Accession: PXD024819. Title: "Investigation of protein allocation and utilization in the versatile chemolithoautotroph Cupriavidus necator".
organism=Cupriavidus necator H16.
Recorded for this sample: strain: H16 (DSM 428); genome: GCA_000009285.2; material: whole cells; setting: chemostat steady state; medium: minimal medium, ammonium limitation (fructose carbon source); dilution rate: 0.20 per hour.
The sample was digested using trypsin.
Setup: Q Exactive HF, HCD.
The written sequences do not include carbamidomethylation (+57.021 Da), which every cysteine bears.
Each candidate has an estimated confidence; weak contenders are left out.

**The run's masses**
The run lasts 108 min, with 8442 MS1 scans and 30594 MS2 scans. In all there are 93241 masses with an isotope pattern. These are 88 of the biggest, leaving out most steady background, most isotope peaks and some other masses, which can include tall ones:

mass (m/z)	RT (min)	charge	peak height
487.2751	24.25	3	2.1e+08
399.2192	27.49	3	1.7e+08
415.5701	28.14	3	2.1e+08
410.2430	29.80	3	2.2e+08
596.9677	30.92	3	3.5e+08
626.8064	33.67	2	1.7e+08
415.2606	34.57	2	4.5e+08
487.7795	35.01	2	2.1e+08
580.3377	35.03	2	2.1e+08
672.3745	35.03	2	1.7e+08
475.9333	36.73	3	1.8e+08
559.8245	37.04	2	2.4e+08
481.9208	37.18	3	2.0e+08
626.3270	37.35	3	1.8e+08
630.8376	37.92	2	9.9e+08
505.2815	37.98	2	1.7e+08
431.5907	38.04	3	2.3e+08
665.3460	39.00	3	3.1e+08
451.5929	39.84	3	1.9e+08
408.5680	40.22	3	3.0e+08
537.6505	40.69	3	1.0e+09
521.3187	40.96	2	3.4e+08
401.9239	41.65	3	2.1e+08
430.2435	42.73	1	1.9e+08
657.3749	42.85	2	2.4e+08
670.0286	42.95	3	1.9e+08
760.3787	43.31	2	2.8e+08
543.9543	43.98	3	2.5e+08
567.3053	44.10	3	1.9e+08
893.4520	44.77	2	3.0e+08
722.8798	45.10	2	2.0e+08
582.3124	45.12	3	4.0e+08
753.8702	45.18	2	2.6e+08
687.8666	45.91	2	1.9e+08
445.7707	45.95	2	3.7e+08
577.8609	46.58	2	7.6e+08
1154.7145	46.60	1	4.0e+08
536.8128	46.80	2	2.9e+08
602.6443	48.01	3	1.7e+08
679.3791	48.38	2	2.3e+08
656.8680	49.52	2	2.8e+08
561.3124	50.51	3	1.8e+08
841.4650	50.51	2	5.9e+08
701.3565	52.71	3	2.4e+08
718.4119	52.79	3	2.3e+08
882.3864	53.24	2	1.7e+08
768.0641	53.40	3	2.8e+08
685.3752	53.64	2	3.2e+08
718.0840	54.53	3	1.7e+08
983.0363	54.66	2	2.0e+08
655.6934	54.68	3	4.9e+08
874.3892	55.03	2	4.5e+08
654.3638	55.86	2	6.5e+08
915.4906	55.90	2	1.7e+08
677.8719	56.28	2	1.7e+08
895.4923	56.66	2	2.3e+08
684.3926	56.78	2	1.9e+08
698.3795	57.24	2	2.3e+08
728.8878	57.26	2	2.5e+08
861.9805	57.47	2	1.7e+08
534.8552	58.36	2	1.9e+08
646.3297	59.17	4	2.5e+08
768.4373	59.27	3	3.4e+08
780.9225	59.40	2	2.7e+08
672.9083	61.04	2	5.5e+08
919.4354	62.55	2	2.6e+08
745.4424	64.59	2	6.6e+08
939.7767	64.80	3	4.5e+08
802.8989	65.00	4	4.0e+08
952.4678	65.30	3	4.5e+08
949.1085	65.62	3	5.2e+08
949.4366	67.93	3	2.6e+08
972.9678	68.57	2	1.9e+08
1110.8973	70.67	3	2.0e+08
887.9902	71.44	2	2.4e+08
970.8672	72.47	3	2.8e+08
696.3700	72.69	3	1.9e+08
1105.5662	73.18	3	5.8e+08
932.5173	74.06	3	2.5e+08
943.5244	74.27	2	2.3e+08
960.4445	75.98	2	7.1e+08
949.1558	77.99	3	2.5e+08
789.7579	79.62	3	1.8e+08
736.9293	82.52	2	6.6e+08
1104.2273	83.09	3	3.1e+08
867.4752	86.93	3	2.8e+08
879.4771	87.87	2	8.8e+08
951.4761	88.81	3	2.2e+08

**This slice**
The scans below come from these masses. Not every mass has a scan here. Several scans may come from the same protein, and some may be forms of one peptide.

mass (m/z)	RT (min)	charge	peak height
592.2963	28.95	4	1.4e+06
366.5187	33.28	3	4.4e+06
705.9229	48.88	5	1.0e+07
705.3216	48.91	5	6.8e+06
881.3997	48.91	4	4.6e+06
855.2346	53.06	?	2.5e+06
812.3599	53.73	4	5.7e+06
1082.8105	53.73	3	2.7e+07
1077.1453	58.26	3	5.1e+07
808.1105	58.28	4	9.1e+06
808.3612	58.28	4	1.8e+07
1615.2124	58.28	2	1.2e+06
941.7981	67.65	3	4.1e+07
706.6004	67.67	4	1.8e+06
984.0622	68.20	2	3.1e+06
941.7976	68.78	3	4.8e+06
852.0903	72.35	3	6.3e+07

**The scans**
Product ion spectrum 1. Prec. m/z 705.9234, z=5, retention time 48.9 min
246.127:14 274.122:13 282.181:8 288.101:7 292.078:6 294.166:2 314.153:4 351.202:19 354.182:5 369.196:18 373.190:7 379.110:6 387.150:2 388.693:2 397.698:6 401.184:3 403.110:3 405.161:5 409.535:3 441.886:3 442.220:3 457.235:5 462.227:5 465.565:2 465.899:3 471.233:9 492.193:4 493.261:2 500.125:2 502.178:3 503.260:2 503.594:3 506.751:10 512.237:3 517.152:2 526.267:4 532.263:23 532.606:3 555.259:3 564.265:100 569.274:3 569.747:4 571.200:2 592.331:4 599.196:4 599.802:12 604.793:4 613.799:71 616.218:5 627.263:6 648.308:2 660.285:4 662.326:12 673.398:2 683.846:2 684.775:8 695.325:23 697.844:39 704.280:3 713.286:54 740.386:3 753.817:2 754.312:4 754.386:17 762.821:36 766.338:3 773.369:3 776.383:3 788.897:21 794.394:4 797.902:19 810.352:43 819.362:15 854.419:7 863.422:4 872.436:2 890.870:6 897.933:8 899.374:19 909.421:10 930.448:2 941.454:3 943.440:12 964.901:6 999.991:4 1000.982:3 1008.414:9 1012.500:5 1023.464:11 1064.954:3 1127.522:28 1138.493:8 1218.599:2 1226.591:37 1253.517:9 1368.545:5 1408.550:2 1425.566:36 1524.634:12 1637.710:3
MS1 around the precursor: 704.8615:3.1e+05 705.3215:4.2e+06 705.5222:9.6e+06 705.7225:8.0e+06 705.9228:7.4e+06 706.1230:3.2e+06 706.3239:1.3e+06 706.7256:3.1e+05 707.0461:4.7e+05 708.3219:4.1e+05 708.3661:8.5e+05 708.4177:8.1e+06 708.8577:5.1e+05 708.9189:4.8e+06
Possible sequences:
1) HRAQVDSFADVPALSMCLVGDDDNVDYYHGR via the M+3 peak (near certain)
Protein: NAD-reducing hydrogenase HoxS subunit beta (hoxH, P22320)
Labelled peaks:
  369.196 y3+
  532.263 y4+
  695.325 y5+
  810.352 y6+
  909.421 y7+
  1023.464 y8+
  512.237 y8++
  1138.493 y9+
  569.747 y9++
  1253.517 y10+
  627.263 y10++
  1368.545 y11+
  684.775 y11++
  1425.566 y12+
  713.286 y12++
  1524.634 y13+
  762.821 y13++
  1637.710 y14+
  819.362 y14++
  899.374 y15++
  964.901 y16++
  1008.414 y17++
  1064.954 y18++
  766.338 y20+++
  294.166 b2+
  493.261 b4+
  592.331 b5+
  354.182 b6++
  794.394 b7+
  397.698 b7++
  941.454 b8+
  471.233 b8++
  1012.500 b9+
  506.751 b9++
  1127.522 b10+
  564.265 b10++
  1226.591 b11+
  613.799 b11++
  409.535 b11+++
  662.326 b12++
  441.886 b12+++
  697.844 b13++
  465.565 b13+++
  754.386 b14++
  503.260 b14+++
  797.902 b15++
  863.422 b16++
  943.440 b17++
  1408.550 y12-NH3+
  704.280 y12-H2O++
  753.817 y13-H2O++
  754.312 y13-NH3++
  890.870 y15-NH3++
  776.383 b7-H2O+
  388.693 b7-H2O++
  462.227 b8-H2O++
  555.259 b10-H2O++
  604.793 b11-H2O++
  788.897 b15-H2O++
  854.419 b16-H2O++
  246.127 int CL-CO
  274.122 int CL
  282.181 int PAL
  292.078 int MC
  373.190 int CLV
  379.110 int SMC
  387.150 int VGDD
  403.110 int GDDD
  405.161 int MCL
  492.193 int LSMC
  660.285 int PALSMC
  442.220 b12+++ M+1
  465.899 b13+++ M+1
  503.594 b14+++ M+1

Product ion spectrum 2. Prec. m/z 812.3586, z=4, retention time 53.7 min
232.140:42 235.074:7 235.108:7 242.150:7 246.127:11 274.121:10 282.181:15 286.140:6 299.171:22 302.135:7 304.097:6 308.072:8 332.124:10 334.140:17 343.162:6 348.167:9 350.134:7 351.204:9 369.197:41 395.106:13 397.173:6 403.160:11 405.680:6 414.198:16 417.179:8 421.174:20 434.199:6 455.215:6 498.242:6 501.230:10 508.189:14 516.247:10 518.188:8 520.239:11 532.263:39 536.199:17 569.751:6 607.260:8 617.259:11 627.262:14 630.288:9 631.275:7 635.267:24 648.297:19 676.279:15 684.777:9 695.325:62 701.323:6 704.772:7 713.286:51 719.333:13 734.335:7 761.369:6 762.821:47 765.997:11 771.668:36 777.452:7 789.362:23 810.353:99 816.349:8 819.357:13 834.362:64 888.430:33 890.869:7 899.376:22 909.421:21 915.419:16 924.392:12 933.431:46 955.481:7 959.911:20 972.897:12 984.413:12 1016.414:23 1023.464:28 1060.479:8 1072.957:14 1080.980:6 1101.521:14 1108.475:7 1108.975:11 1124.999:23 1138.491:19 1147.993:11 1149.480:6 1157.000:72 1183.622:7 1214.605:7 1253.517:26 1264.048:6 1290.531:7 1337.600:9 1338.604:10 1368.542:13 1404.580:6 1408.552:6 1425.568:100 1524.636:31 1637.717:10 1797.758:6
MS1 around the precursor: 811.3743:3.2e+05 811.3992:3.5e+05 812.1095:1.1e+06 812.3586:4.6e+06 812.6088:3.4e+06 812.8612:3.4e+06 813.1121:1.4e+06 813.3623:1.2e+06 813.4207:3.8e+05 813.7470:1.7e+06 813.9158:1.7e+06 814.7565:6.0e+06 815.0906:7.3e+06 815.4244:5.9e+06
Possible sequences:
1) AQVDSFADVPALSM[+15.9949]CLVGDDDNVDYYHGR via the M+1 peak (near certain)
Protein: NAD-reducing hydrogenase HoxS subunit beta (hoxH, P22320)
Labelled peaks:
  232.140 y2+
  369.197 y3+
  532.263 y4+
  695.325 y5+
  348.167 y5++
  810.353 y6+
  405.680 y6++
  909.421 y7+
  455.215 y7++
  1023.464 y8+
  1138.491 y9+
  569.751 y9++
  1253.517 y10+
  627.262 y10++
  1368.542 y11+
  684.777 y11++
  1425.568 y12+
  713.286 y12++
  1524.636 y13+
  762.821 y13++
  1637.717 y14+
  819.357 y14++
  1797.758 y15+
  899.376 y15++
  972.897 y16++
  1016.414 y17++
  1072.957 y18++
  1108.475 y19++
  1157.000 y20++
  771.668 y20+++
  1264.048 y22++
  299.171 b3+
  414.198 b4+
  501.230 b5+
  648.297 b6+
  719.333 b7+
  834.362 b8+
  933.431 b9+
  1101.521 b11+
  1214.605 b12+
  1408.552 y12-NH3+
  704.772 y12-NH3++
  890.869 y15-NH3++
  984.413 y17-CH4SO++
  1124.999 y20-CH4SO++
  1147.993 y20-H2O++
  397.173 b4-NH3+
  630.288 b6-H2O+
  631.275 b6-NH3+
  701.323 b7-H2O+
  816.349 b8-H2O+
  915.419 b9-H2O+
  235.074 int SM[+15.9949]
  235.108 int SF
  246.127 int CL-CO
  274.121 int CL
  282.181 int PAL
  286.140 int ADV
  302.135 int VDS
  308.072 int M[+15.9949]C
  332.124 int DSF-H2O
  334.140 int FAD
  343.162 int QVD
  350.134 int DSF
  395.106 int SM[+15.9949]C
  421.174 int DSFA
  508.189 int LSM[+15.9949]C
  516.247 int PALSM[+15.9949]
  676.279 int PALSM[+15.9949]C
  1108.975 y19++ M+1

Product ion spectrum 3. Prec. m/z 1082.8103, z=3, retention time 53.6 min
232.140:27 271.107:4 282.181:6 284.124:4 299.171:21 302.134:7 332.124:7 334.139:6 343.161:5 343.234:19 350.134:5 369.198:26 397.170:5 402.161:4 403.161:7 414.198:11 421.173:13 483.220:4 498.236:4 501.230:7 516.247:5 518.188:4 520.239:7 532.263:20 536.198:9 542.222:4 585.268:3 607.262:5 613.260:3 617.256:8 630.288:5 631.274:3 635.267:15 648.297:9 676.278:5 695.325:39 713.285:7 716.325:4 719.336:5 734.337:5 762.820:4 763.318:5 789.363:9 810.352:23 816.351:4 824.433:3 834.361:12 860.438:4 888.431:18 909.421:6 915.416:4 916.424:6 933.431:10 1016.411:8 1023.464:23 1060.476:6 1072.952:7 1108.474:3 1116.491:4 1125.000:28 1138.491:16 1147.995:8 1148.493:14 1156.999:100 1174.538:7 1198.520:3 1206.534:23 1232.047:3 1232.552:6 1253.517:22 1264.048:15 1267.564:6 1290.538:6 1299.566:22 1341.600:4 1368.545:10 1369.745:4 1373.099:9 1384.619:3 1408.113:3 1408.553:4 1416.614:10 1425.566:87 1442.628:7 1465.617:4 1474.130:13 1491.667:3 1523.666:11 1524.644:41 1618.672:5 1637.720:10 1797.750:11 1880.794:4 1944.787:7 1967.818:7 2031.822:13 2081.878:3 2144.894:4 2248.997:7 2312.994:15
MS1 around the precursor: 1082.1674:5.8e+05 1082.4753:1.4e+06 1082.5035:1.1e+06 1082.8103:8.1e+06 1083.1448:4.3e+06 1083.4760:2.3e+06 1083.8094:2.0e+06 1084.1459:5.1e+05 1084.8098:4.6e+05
Possible sequences:
1) AQVDSFADVPALSM[+15.9949]CLVGDDDNVDYYHGR via the M+1 peak (near certain)
Protein: NAD-reducing hydrogenase HoxS subunit beta (hoxH, P22320)
Labelled peaks:
  232.140 y2+
  369.198 y3+
  532.263 y4+
  695.325 y5+
  810.352 y6+
  909.421 y7+
  1023.464 y8+
  1138.491 y9+
  1253.517 y10+
  1368.545 y11+
  1425.566 y12+
  713.285 y12++
  1524.644 y13+
  762.820 y13++
  1637.720 y14+
  1797.750 y15+
  1944.787 y16+
  2031.822 y17+
  1016.411 y17++
  2144.894 y18+
  1072.952 y18++
  1108.474 y19++
  2312.994 y20+
  1156.999 y20++
  1206.534 y21++
  1264.048 y22++
  1299.566 y23++
  1373.099 y24++
  1416.614 y25++
  1474.130 y26++
  1523.666 y27++
  299.171 b3+
  414.198 b4+
  501.230 b5+
  648.297 b6+
  719.336 b7+
  834.361 b8+
  933.431 b9+
  1880.794 y16-CH4SO+
  1967.818 y17-CH4SO+
  2248.997 y20-CH4SO+
  1125.000 y20-CH4SO++
  1147.995 y20-H2O++
  1148.493 y20-NH3++
  1174.538 y21-CH4SO++
  1232.047 y22-CH4SO++
  1267.564 y23-CH4SO++
  1384.619 y25-CH4SO++
  1408.113 y25-NH3++
  1465.617 y26-NH3++
  1491.667 y27-CH4SO++
  397.170 b4-NH3+
  483.220 b5-H2O+
  630.288 b6-H2O+
  631.274 b6-NH3+
  816.351 b8-H2O+
  915.416 b9-H2O+
  282.181 int PAL
  284.124 int VDS-H2O
  302.134 int VDS
  332.124 int DSF-H2O
  334.139 int FAD
  343.161 int QVD
  350.134 int DSF
  421.173 int DSFA
  516.247 int PALSM[+15.9949]
  676.278 int PALSM[+15.9949]C
  763.318 y13++ M+1
  916.424 b9-H2O+ M+1
  1232.552 y22-CH4SO++ M+1

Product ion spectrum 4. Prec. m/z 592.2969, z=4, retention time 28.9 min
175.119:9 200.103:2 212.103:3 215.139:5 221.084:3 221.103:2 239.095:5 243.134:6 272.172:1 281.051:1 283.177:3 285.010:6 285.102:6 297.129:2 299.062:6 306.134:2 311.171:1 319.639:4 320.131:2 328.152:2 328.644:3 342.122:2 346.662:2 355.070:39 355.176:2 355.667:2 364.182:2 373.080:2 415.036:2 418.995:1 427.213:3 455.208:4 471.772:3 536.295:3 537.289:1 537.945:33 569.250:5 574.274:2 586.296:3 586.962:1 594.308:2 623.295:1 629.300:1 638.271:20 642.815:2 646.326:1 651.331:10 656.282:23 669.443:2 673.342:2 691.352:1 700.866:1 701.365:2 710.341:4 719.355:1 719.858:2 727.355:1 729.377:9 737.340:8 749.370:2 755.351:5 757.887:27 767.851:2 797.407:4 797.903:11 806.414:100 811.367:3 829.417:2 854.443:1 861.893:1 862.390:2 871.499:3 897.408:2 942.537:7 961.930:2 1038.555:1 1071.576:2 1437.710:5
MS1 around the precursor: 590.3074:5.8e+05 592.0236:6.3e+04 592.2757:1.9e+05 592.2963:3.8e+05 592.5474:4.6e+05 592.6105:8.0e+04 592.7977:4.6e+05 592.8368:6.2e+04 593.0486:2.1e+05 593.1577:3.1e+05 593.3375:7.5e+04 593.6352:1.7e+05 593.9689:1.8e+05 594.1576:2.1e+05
Possible sequences:
1) M[+15.9949]HGINSVPGGVNNNLSIAERDR (near certain)
Protein: NAD-reducing hydrogenase HoxS subunit beta (hoxH, P22320)
Labelled peaks:
  175.119 y1+
  646.326 y5+
  537.289 y9++
  594.308 y10++
  651.331 y11++
  700.866 y12++
  729.377 y13++
  757.887 y14++
  806.414 y15++
  537.945 y15+++
  285.102 b2+
  342.122 b3+
  455.208 b4+
  569.250 b5+
  656.282 b6+
  328.644 b6++
  755.351 b7+
  629.300 y5-NH3+
  829.417 y7-NH3+
  642.815 y11-NH3++
  749.370 y14-NH3++
  797.407 y15-H2O++
  797.903 y15-NH3++
  221.103 b2-CH4SO+
  638.271 b6-H2O+
  319.639 b6-H2O++
  320.131 b6-NH3++
  691.352 b7-CH4SO+
  737.340 b7-H2O+
  427.213 a4+
  727.355 a7+
  212.103 int PGG
  311.171 int VPGG
  701.365 y12++ M+1

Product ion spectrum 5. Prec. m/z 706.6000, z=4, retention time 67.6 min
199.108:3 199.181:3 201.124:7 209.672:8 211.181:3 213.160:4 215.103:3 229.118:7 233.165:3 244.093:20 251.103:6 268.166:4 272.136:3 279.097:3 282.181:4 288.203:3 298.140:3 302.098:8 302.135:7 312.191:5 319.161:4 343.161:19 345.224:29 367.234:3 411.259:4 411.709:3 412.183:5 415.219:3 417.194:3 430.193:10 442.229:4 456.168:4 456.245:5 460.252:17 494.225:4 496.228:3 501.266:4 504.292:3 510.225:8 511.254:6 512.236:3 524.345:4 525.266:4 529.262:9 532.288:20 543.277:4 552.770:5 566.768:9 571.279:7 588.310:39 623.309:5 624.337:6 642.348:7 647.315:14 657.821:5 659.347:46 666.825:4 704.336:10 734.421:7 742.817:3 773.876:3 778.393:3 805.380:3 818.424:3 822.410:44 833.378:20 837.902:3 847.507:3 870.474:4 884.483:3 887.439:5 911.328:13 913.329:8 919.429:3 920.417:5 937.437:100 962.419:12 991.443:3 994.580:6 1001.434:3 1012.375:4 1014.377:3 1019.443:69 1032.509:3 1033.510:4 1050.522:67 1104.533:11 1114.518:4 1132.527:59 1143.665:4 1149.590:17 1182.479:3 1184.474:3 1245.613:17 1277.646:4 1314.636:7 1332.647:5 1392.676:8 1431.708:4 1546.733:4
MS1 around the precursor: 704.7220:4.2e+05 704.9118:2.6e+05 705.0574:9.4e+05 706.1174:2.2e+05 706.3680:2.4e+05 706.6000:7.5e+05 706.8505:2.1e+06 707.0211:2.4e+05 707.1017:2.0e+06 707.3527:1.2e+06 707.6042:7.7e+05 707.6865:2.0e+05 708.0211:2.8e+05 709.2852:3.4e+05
Possible sequences:
1) DRFLN[+0.9840]GEEGLLSVDQVIDYAQDGLR (near certain)
Protein: NAD-reducing hydrogenase HoxS subunit beta (hoxH, P22320)
Labelled peaks:
  288.203 y2+
  345.224 y3+
  460.252 y4+
  588.310 y5+
  659.347 y6+
  822.410 y7+
  411.709 y7++
  937.437 y8+
  1050.522 y9+
  1149.590 y10+
  1277.646 y11+
  1392.676 y12+
  272.136 b2+
  532.288 b4+
  647.315 b5+
  704.336 b6+
  833.378 b7+
  417.194 b7++
  962.419 b8+
  1019.443 b9+
  510.225 b9++
  1132.527 b10+
  566.768 b10++
  1245.613 b11+
  623.309 b11++
  1332.647 b12+
  666.825 b12++
  1431.708 b13+
  1546.733 b14+
  773.876 b14++
  837.902 b15++
  887.439 b16++
  571.279 y5-NH3+
  805.380 y7-NH3+
  919.429 y8-H2O+
  920.417 y8-NH3+
  1032.509 y9-H2O+
  1001.434 b9-H2O+
  1114.518 b10-H2O+
  1314.636 b12-H2O+
  657.821 b12-H2O++
  504.292 a4+
  991.443 a9+
  1104.533 a10+
  201.124 int LS
  213.160 int VI
  215.103 int VD
  229.118 int LN[+0.9840]
  244.093 int DQ
  251.103 int DY-CO
  279.097 int DY
  302.098 int N[+0.9840]GE
  302.135 int SVD
  343.161 int VDQ
  415.219 int LSVD
  430.193 int SVDQ
  442.229 int VDQV
  456.245 int DQVI
  1033.510 y9-H2O+ M+1

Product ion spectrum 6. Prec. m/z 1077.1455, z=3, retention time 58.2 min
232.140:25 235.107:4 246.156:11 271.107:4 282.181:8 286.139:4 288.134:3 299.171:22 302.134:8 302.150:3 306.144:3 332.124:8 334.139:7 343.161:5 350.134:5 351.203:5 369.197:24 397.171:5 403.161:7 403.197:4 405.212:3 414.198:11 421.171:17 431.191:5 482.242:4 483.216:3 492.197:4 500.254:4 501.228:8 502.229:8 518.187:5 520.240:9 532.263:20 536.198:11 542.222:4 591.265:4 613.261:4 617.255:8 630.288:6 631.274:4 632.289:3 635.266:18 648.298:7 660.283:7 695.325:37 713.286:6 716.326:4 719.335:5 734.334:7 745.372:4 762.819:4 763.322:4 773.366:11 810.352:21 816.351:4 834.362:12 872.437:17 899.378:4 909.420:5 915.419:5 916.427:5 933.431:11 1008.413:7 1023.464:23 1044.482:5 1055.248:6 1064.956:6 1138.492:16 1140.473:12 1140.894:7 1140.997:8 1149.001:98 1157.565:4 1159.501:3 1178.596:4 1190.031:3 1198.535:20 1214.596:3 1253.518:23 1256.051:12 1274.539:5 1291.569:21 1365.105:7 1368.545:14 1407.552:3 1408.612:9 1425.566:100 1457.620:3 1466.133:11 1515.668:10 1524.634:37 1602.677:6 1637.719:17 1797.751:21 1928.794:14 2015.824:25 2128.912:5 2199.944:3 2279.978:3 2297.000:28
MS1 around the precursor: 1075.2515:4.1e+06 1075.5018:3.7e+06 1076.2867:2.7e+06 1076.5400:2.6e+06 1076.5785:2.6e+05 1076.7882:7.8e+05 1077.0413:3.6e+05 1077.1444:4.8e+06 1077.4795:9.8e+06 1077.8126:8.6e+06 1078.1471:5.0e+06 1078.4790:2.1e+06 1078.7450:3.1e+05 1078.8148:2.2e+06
Possible sequences:
1) AQVDSFADVPALSMCLVGDDDNVDYYHGR (near certain)
Protein: NAD-reducing hydrogenase HoxS subunit beta (hoxH, P22320)
Labelled peaks:
  232.140 y2+
  369.197 y3+
  532.263 y4+
  695.325 y5+
  810.352 y6+
  909.420 y7+
  1023.464 y8+
  1138.492 y9+
  1253.518 y10+
  1368.545 y11+
  1425.566 y12+
  713.286 y12++
  1524.634 y13+
  762.819 y13++
  1637.719 y14+
  1797.751 y15+
  899.378 y15++
  1928.794 y16+
  2015.824 y17+
  1008.413 y17++
  2128.912 y18+
  1064.956 y18++
  2199.944 y19+
  2297.000 y20+
  1149.001 y20++
  1198.535 y21++
  1256.051 y22++
  1291.569 y23++
  1365.105 y24++
  1408.612 y25++
  1466.133 y26++
  1515.668 y27++
  299.171 b3+
  414.198 b4+
  501.228 b5+
  648.298 b6+
  719.335 b7+
  834.362 b8+
  933.431 b9+
  1214.596 b12+
  1407.552 y12-H2O+
  2279.978 y20-NH3+
  1190.031 y21-NH3++
  1457.620 y26-NH3++
  397.171 b4-NH3+
  483.216 b5-H2O+
  630.288 b6-H2O+
  631.274 b6-NH3+
  816.351 b8-H2O+
  915.419 b9-H2O+
  235.107 int SF
  282.181 int PAL
  286.139 int ADV
  288.134 int SFA-H2O
  302.134 int VDS
  306.144 int SFA
  332.124 int DSF-H2O
  334.139 int FAD
  343.161 int QVD
  350.134 int DSF
  421.171 int DSFA
  492.197 int LSMC
  500.254 int PALSM
  660.283 int PALSMC
  763.322 y13++ M+1
  916.427 b9-H2O+ M+1

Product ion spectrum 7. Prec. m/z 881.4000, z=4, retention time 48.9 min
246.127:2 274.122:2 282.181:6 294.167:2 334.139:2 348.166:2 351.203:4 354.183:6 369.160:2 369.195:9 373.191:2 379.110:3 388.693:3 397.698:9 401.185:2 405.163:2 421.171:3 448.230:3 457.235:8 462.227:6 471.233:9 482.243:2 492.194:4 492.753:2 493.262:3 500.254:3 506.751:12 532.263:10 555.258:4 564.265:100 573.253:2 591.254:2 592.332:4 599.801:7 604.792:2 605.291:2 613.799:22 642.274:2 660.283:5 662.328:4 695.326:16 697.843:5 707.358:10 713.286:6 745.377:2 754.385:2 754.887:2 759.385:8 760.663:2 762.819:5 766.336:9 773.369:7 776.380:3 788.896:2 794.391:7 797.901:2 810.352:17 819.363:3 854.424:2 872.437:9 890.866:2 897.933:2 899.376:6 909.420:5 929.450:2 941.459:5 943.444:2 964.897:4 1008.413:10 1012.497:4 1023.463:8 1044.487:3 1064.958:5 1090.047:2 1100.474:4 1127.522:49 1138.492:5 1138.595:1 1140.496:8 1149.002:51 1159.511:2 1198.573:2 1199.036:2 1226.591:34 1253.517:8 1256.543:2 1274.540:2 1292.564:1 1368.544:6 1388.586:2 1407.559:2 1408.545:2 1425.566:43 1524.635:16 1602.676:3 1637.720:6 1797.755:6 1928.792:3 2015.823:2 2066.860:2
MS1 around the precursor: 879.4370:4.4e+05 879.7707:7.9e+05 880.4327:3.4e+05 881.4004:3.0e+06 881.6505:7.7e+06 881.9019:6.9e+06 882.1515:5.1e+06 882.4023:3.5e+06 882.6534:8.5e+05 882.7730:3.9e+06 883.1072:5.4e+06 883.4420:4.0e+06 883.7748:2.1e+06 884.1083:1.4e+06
Compared with scan 6, the neutral mass is about 293.16 Da heavier. Shared peaks include that scan's y14+, y15+, y15++, y16+, y17+, y17++, y18++ and y20++. Shifted by that mass: scan 6's b3+ to 592.332 (b5+ here), b4+ to 707.358 (b6+ here), b5+ to 794.391 (b7+ here), b6+ to 941.459 (b8+ here), b7+ to 1012.497 (b9+ here).
Possible sequences:
1) HRAQVDSFADVPALSMCLVGDDDNVDYYHGR (near certain)
Protein: NAD-reducing hydrogenase HoxS subunit beta (hoxH, P22320)
Labelled peaks:
  369.195 y3+
  532.263 y4+
  695.326 y5+
  348.166 y5++
  810.352 y6+
  909.420 y7+
  1023.463 y8+
  1138.492 y9+
  1253.517 y10+
  1368.544 y11+
  1425.566 y12+
  713.286 y12++
  1524.635 y13+
  762.819 y13++
  1637.720 y14+
  819.363 y14++
  1797.755 y15+
  899.376 y15++
  1928.792 y16+
  964.897 y16++
  2015.823 y17+
  1008.413 y17++
  1064.958 y18++
  1100.474 y19++
  1149.002 y20++
  766.336 y20+++
  294.167 b2+
  493.262 b4+
  592.332 b5+
  707.358 b6+
  354.183 b6++
  794.391 b7+
  397.698 b7++
  941.459 b8+
  471.233 b8++
  1012.497 b9+
  506.751 b9++
  1127.522 b10+
  564.265 b10++
  1226.591 b11+
  613.799 b11++
  662.328 b12++
  697.843 b13++
  754.385 b14++
  797.901 b15++
  943.444 b17++
  1407.559 y12-H2O+
  1408.545 y12-NH3+
  890.866 y15-NH3++
  1140.496 y20-NH3++
  776.380 b7-H2O+
  388.693 b7-H2O++
  462.227 b8-H2O++
  555.258 b10-H2O++
  604.792 b11-H2O++
  605.291 b11-NH3++
  745.377 b14-H2O++
  788.896 b15-H2O++
  854.424 b16-H2O++
  246.127 int CL-CO
  274.122 int CL
  282.181 int PAL
  334.139 int FAD
  373.191 int CLV
  379.110 int SMC
  405.163 int MCL
  421.171 int DSFA
  492.194 int LSMC
  500.254 int PALSM
  660.283 int PALSMC
  754.887 b14++ M+1

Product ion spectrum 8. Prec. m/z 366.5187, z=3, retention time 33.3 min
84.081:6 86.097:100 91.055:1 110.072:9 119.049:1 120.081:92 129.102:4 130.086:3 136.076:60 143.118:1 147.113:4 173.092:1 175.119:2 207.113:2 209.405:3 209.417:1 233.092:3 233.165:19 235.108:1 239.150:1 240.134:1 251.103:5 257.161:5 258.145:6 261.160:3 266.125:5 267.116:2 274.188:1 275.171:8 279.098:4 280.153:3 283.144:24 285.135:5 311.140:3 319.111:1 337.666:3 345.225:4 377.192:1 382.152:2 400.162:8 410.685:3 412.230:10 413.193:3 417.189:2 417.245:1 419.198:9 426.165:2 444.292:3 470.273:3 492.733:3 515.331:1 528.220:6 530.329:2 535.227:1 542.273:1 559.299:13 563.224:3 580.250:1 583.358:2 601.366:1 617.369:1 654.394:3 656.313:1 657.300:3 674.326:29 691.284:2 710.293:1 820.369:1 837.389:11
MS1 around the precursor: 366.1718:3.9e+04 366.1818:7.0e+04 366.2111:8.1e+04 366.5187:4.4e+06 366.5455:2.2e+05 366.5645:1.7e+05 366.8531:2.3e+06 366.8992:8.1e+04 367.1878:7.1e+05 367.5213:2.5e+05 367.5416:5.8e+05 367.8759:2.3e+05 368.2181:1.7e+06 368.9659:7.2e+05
Possible sequences:
1) LFYDFHQK (near certain)
Protein: NAD-reducing hydrogenase HoxS subunit beta (hoxH, P22320)
Labelled peaks:
  147.113 y1+
  275.171 y2+
  412.230 y3+
  559.299 y4+
  280.153 y4++
  674.326 y5+
  337.666 y5++
  837.389 y6+
  419.198 y6++
  492.733 y7++
  261.160 b2+
  129.102 y1-H2O+
  130.086 y1-NH3+
  257.161 y2-H2O+
  258.145 y2-NH3+
  542.273 y4-NH3+
  656.313 y5-H2O+
  657.300 y5-NH3+
  820.369 y6-NH3+
  410.685 y6-NH3++
  233.165 a2+
  251.103 int YD-CO
  266.125 int HQ
  279.098 int YD
  283.144 int FY-CO
  285.135 int FH
  311.140 int FY
  400.162 int DFH
  413.193 int FHQ
  426.165 int FYD
  528.220 int DFHQ
  563.224 int YDFH
  84.081 K-NH3 immonium
  86.097 L/I immonium
  110.072 H immonium
  120.081 F immonium
  136.076 Y immonium

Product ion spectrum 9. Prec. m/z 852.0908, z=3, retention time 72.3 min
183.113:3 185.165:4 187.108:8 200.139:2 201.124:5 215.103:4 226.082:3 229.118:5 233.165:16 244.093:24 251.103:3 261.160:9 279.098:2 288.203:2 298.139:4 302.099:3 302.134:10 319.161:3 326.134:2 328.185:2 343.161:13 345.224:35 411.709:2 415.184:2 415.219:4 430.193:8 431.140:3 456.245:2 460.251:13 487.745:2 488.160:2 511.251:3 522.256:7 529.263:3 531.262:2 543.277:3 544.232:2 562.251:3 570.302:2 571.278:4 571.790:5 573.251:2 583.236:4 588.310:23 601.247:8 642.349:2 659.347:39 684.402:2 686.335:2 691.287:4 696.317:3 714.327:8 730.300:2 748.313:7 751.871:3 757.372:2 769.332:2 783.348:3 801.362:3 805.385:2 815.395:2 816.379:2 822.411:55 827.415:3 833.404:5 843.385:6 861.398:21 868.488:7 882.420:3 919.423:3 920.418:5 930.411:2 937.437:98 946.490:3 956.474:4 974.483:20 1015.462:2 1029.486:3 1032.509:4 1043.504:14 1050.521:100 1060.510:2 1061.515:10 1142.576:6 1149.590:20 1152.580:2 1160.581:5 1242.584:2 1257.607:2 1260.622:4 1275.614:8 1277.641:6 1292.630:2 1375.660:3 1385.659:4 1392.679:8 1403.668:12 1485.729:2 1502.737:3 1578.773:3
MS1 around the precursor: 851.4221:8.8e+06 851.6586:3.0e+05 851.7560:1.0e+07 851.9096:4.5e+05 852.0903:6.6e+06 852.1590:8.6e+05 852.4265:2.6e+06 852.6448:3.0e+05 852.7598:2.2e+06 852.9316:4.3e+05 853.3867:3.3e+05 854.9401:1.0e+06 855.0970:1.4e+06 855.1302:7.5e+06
Possible sequences:
1) FLN[+0.9840]GEEGLLSVDQVIDYAQDGLR via the M+2 peak (very likely)
Protein: NAD-reducing hydrogenase HoxS subunit beta (hoxH, P22320)
Labelled peaks:
  288.203 y2+
  345.224 y3+
  460.251 y4+
  588.310 y5+
  659.347 y6+
  822.411 y7+
  411.709 y7++
  937.437 y8+
  1050.521 y9+
  1149.590 y10+
  1277.641 y11+
  1392.679 y12+
  1578.773 y14+
  261.160 b2+
  562.251 b5+
  691.287 b6+
  748.313 b7+
  861.398 b8+
  974.483 b9+
  1061.515 b10+
  1160.581 b11+
  1275.614 b12+
  1403.668 b13+
  1502.737 b14+
  570.302 y5-H2O+
  571.278 y5-NH3+
  805.385 y7-NH3+
  919.423 y8-H2O+
  920.418 y8-NH3+
  1032.509 y9-H2O+
  1260.622 y11-NH3+
  1375.660 y12-NH3+
  730.300 b7-H2O+
  843.385 b8-H2O+
  956.474 b9-H2O+
  1043.504 b10-H2O+
  1142.576 b11-H2O+
  1257.607 b12-H2O+
  1385.659 b13-H2O+
  233.165 a2+
  833.404 a8+
  946.490 a9+
  183.113 int LS-H2O
  187.108 int SV
  201.124 int LS
  215.103 int VD
  229.118 int LN[+0.9840]
  244.093 int DQ
  251.103 int DY-CO
  279.098 int DY
  302.099 int N[+0.9840]GE
  302.134 int SVD
  328.185 int VID
  343.161 int VDQ
  415.184 int LN[+0.9840]GE
  415.219 int LSVD
  430.193 int SVDQ
  431.140 int N[+0.9840]GEE
  456.245 int DQVI

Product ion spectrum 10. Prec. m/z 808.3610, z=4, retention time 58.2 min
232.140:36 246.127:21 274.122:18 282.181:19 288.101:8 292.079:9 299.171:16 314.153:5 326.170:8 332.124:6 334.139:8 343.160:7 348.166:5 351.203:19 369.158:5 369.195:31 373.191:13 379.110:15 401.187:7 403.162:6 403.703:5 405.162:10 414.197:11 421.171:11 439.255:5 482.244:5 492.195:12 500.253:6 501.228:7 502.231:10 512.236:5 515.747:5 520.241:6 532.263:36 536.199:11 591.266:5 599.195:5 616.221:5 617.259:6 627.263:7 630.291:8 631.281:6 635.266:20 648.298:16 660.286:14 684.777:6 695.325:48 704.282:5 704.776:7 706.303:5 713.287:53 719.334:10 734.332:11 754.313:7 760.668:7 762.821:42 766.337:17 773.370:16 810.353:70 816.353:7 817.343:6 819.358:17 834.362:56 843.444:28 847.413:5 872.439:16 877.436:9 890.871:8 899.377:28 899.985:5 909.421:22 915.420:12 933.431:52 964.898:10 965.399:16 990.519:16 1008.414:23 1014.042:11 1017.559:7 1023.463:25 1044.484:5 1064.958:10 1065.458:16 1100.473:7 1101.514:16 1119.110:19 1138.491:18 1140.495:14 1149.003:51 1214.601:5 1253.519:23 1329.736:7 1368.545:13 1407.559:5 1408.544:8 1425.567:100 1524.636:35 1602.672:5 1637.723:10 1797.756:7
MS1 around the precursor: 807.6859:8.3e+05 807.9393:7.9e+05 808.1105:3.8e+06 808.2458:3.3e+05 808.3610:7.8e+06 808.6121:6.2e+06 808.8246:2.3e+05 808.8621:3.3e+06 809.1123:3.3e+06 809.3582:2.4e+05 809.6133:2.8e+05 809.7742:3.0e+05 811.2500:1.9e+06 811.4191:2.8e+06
Possible sequences:
1) AQVDSFADVPALSMCLVGDDDNVDYYHGR via the M+1 peak (near certain)
Protein: NAD-reducing hydrogenase HoxS subunit beta (hoxH, P22320)
Labelled peaks:
  232.140 y2+
  369.195 y3+
  532.263 y4+
  695.325 y5+
  348.166 y5++
  810.353 y6+
  909.421 y7+
  1023.463 y8+
  512.236 y8++
  1138.491 y9+
  1253.519 y10+
  627.263 y10++
  1368.545 y11+
  684.777 y11++
  1425.567 y12+
  713.287 y12++
  1524.636 y13+
  762.821 y13++
  1637.723 y14+
  819.358 y14++
  1797.756 y15+
  899.377 y15++
  964.898 y16++
  1008.414 y17++
  1064.958 y18++
  1100.473 y19++
  1149.003 y20++
  766.337 y20+++
  299.171 b3+
  414.197 b4+
  501.228 b5+
  648.298 b6+
  719.334 b7+
  834.362 b8+
  933.431 b9+
  1101.514 b11+
  1214.601 b12+
  1407.559 y12-H2O+
  1408.544 y12-NH3+
  704.282 y12-H2O++
  704.776 y12-NH3++
  754.313 y13-NH3++
  890.871 y15-NH3++
  1140.495 y20-NH3++
  630.291 b6-H2O+
  816.353 b8-H2O+
  817.343 b8-NH3+
  915.420 b9-H2O+
  246.127 int CL-CO
  274.122 int CL
  282.181 int PAL
  292.079 int MC
  334.139 int FAD
  343.160 int QVD
  373.191 int CLV
  379.110 int SMC
  405.162 int MCL
  421.171 int DSFA
  492.195 int LSMC
  500.253 int PALSM
  660.286 int PALSMC
  502.231 b5+ M+1
  965.399 y16++ M+1
  1065.458 y18++ M+1

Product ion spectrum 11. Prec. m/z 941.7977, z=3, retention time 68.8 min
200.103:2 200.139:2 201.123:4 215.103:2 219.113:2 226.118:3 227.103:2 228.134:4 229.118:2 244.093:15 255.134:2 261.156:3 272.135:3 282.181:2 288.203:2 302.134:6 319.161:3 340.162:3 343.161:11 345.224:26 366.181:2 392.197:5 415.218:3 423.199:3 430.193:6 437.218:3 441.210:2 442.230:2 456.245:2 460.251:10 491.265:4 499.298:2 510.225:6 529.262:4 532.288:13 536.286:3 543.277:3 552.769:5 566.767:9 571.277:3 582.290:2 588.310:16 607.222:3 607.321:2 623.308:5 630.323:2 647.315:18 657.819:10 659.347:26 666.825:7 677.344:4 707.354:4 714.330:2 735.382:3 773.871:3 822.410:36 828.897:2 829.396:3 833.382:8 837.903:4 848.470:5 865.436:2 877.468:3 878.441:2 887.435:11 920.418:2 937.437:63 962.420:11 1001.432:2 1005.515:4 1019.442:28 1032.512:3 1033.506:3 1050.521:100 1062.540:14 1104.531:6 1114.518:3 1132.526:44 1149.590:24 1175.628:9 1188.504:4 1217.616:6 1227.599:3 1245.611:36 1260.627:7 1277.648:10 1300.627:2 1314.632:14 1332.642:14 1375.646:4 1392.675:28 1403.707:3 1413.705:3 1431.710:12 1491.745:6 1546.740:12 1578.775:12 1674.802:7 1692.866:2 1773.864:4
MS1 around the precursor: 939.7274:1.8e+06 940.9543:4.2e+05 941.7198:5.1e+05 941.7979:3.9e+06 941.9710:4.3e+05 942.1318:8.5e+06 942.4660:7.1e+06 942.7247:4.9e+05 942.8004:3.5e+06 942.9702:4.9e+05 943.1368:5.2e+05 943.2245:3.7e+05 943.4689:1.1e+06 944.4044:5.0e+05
Same neutral mass as scan 5, at another charge. The peaks in common include that scan's y5+, y6+, y7+, y8+, y9+, y10+, y11+ and y12+.
Possible sequences:
1) DRFLN[+0.9840]GEEGLLSVDQVIDYAQDGLR (near certain)
Protein: NAD-reducing hydrogenase HoxS subunit beta (hoxH, P22320)
Labelled peaks:
  288.203 y2+
  345.224 y3+
  460.251 y4+
  588.310 y5+
  659.347 y6+
  822.410 y7+
  937.437 y8+
  1050.521 y9+
  1149.590 y10+
  1277.648 y11+
  1392.675 y12+
  1491.745 y13+
  1578.775 y14+
  272.135 b2+
  532.288 b4+
  647.315 b5+
  833.382 b7+
  962.420 b8+
  1019.442 b9+
  510.225 b9++
  1132.526 b10+
  566.767 b10++
  1245.611 b11+
  623.308 b11++
  1332.642 b12+
  666.825 b12++
  1431.710 b13+
  1546.740 b14+
  773.871 b14++
  1674.802 b15+
  837.903 b15++
  1773.864 b16+
  887.435 b16++
  920.418 y8-NH3+
  1032.512 y9-H2O+
  1260.627 y11-NH3+
  630.323 y11-H2O++
  1375.646 y12-NH3+
  1001.432 b9-H2O+
  1114.518 b10-H2O+
  1227.599 b11-H2O+
  1314.632 b12-H2O+
  657.819 b12-H2O++
  1413.705 b13-H2O+
  707.354 b13-H2O++
  828.897 b15-H2O++
  829.396 b15-NH3++
  1104.531 a10+
  1217.616 a11+
  1403.707 a13+
  200.103 int AQ
  200.139 int QV-CO
  201.123 int LS
  215.103 int VD
  228.134 int QV
  229.118 int LN[+0.9840]
  244.093 int DQ
  302.134 int SVD
  343.161 int VDQ
  415.218 int LSVD
  430.193 int SVDQ
  442.230 int VDQV
  456.245 int DQVI
  1033.506 y9-H2O+ M+1

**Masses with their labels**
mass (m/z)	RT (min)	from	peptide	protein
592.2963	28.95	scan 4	M[+15.9949]HGINSVPGGVNNNLSIAERDR	hoxH
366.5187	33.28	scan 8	LFYDFHQK	hoxH
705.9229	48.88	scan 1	HRAQVDSFADVPALSMCLVGDDDNVDYYHGR via the M+3 peak	hoxH
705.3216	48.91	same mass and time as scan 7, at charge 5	HRAQVDSFADVPALSMCLVGDDDNVDYYHGR	hoxH
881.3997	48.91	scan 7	HRAQVDSFADVPALSMCLVGDDDNVDYYHGR	hoxH
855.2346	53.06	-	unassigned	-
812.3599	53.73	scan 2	AQVDSFADVPALSM[+15.9949]CLVGDDDNVDYYHGR via the M+1 peak	hoxH
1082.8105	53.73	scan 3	AQVDSFADVPALSM[+15.9949]CLVGDDDNVDYYHGR via the M+1 peak	hoxH
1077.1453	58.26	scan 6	AQVDSFADVPALSMCLVGDDDNVDYYHGR	hoxH
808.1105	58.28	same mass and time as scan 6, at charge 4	AQVDSFADVPALSMCLVGDDDNVDYYHGR	hoxH
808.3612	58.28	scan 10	AQVDSFADVPALSMCLVGDDDNVDYYHGR via the M+1 peak	hoxH
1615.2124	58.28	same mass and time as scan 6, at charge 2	AQVDSFADVPALSMCLVGDDDNVDYYHGR	hoxH
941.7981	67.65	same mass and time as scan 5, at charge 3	DRFLN[+0.9840]GEEGLLSVDQVIDYAQDGLR	hoxH
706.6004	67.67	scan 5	DRFLN[+0.9840]GEEGLLSVDQVIDYAQDGLR	hoxH
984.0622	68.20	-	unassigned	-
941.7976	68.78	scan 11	DRFLN[+0.9840]GEEGLLSVDQVIDYAQDGLR	hoxH
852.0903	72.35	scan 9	FLN[+0.9840]GEEGLLSVDQVIDYAQDGLR via the M+2 peak	hoxH

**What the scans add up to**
- Scans 1, 2, 3, 4, 5, 6, 7, 8, 9, 10 and 11: 6 peptides of NAD-reducing hydrogenase HoxS subunit beta (hoxH, P22320). These scans cover residues 169-252 of its 488 residues.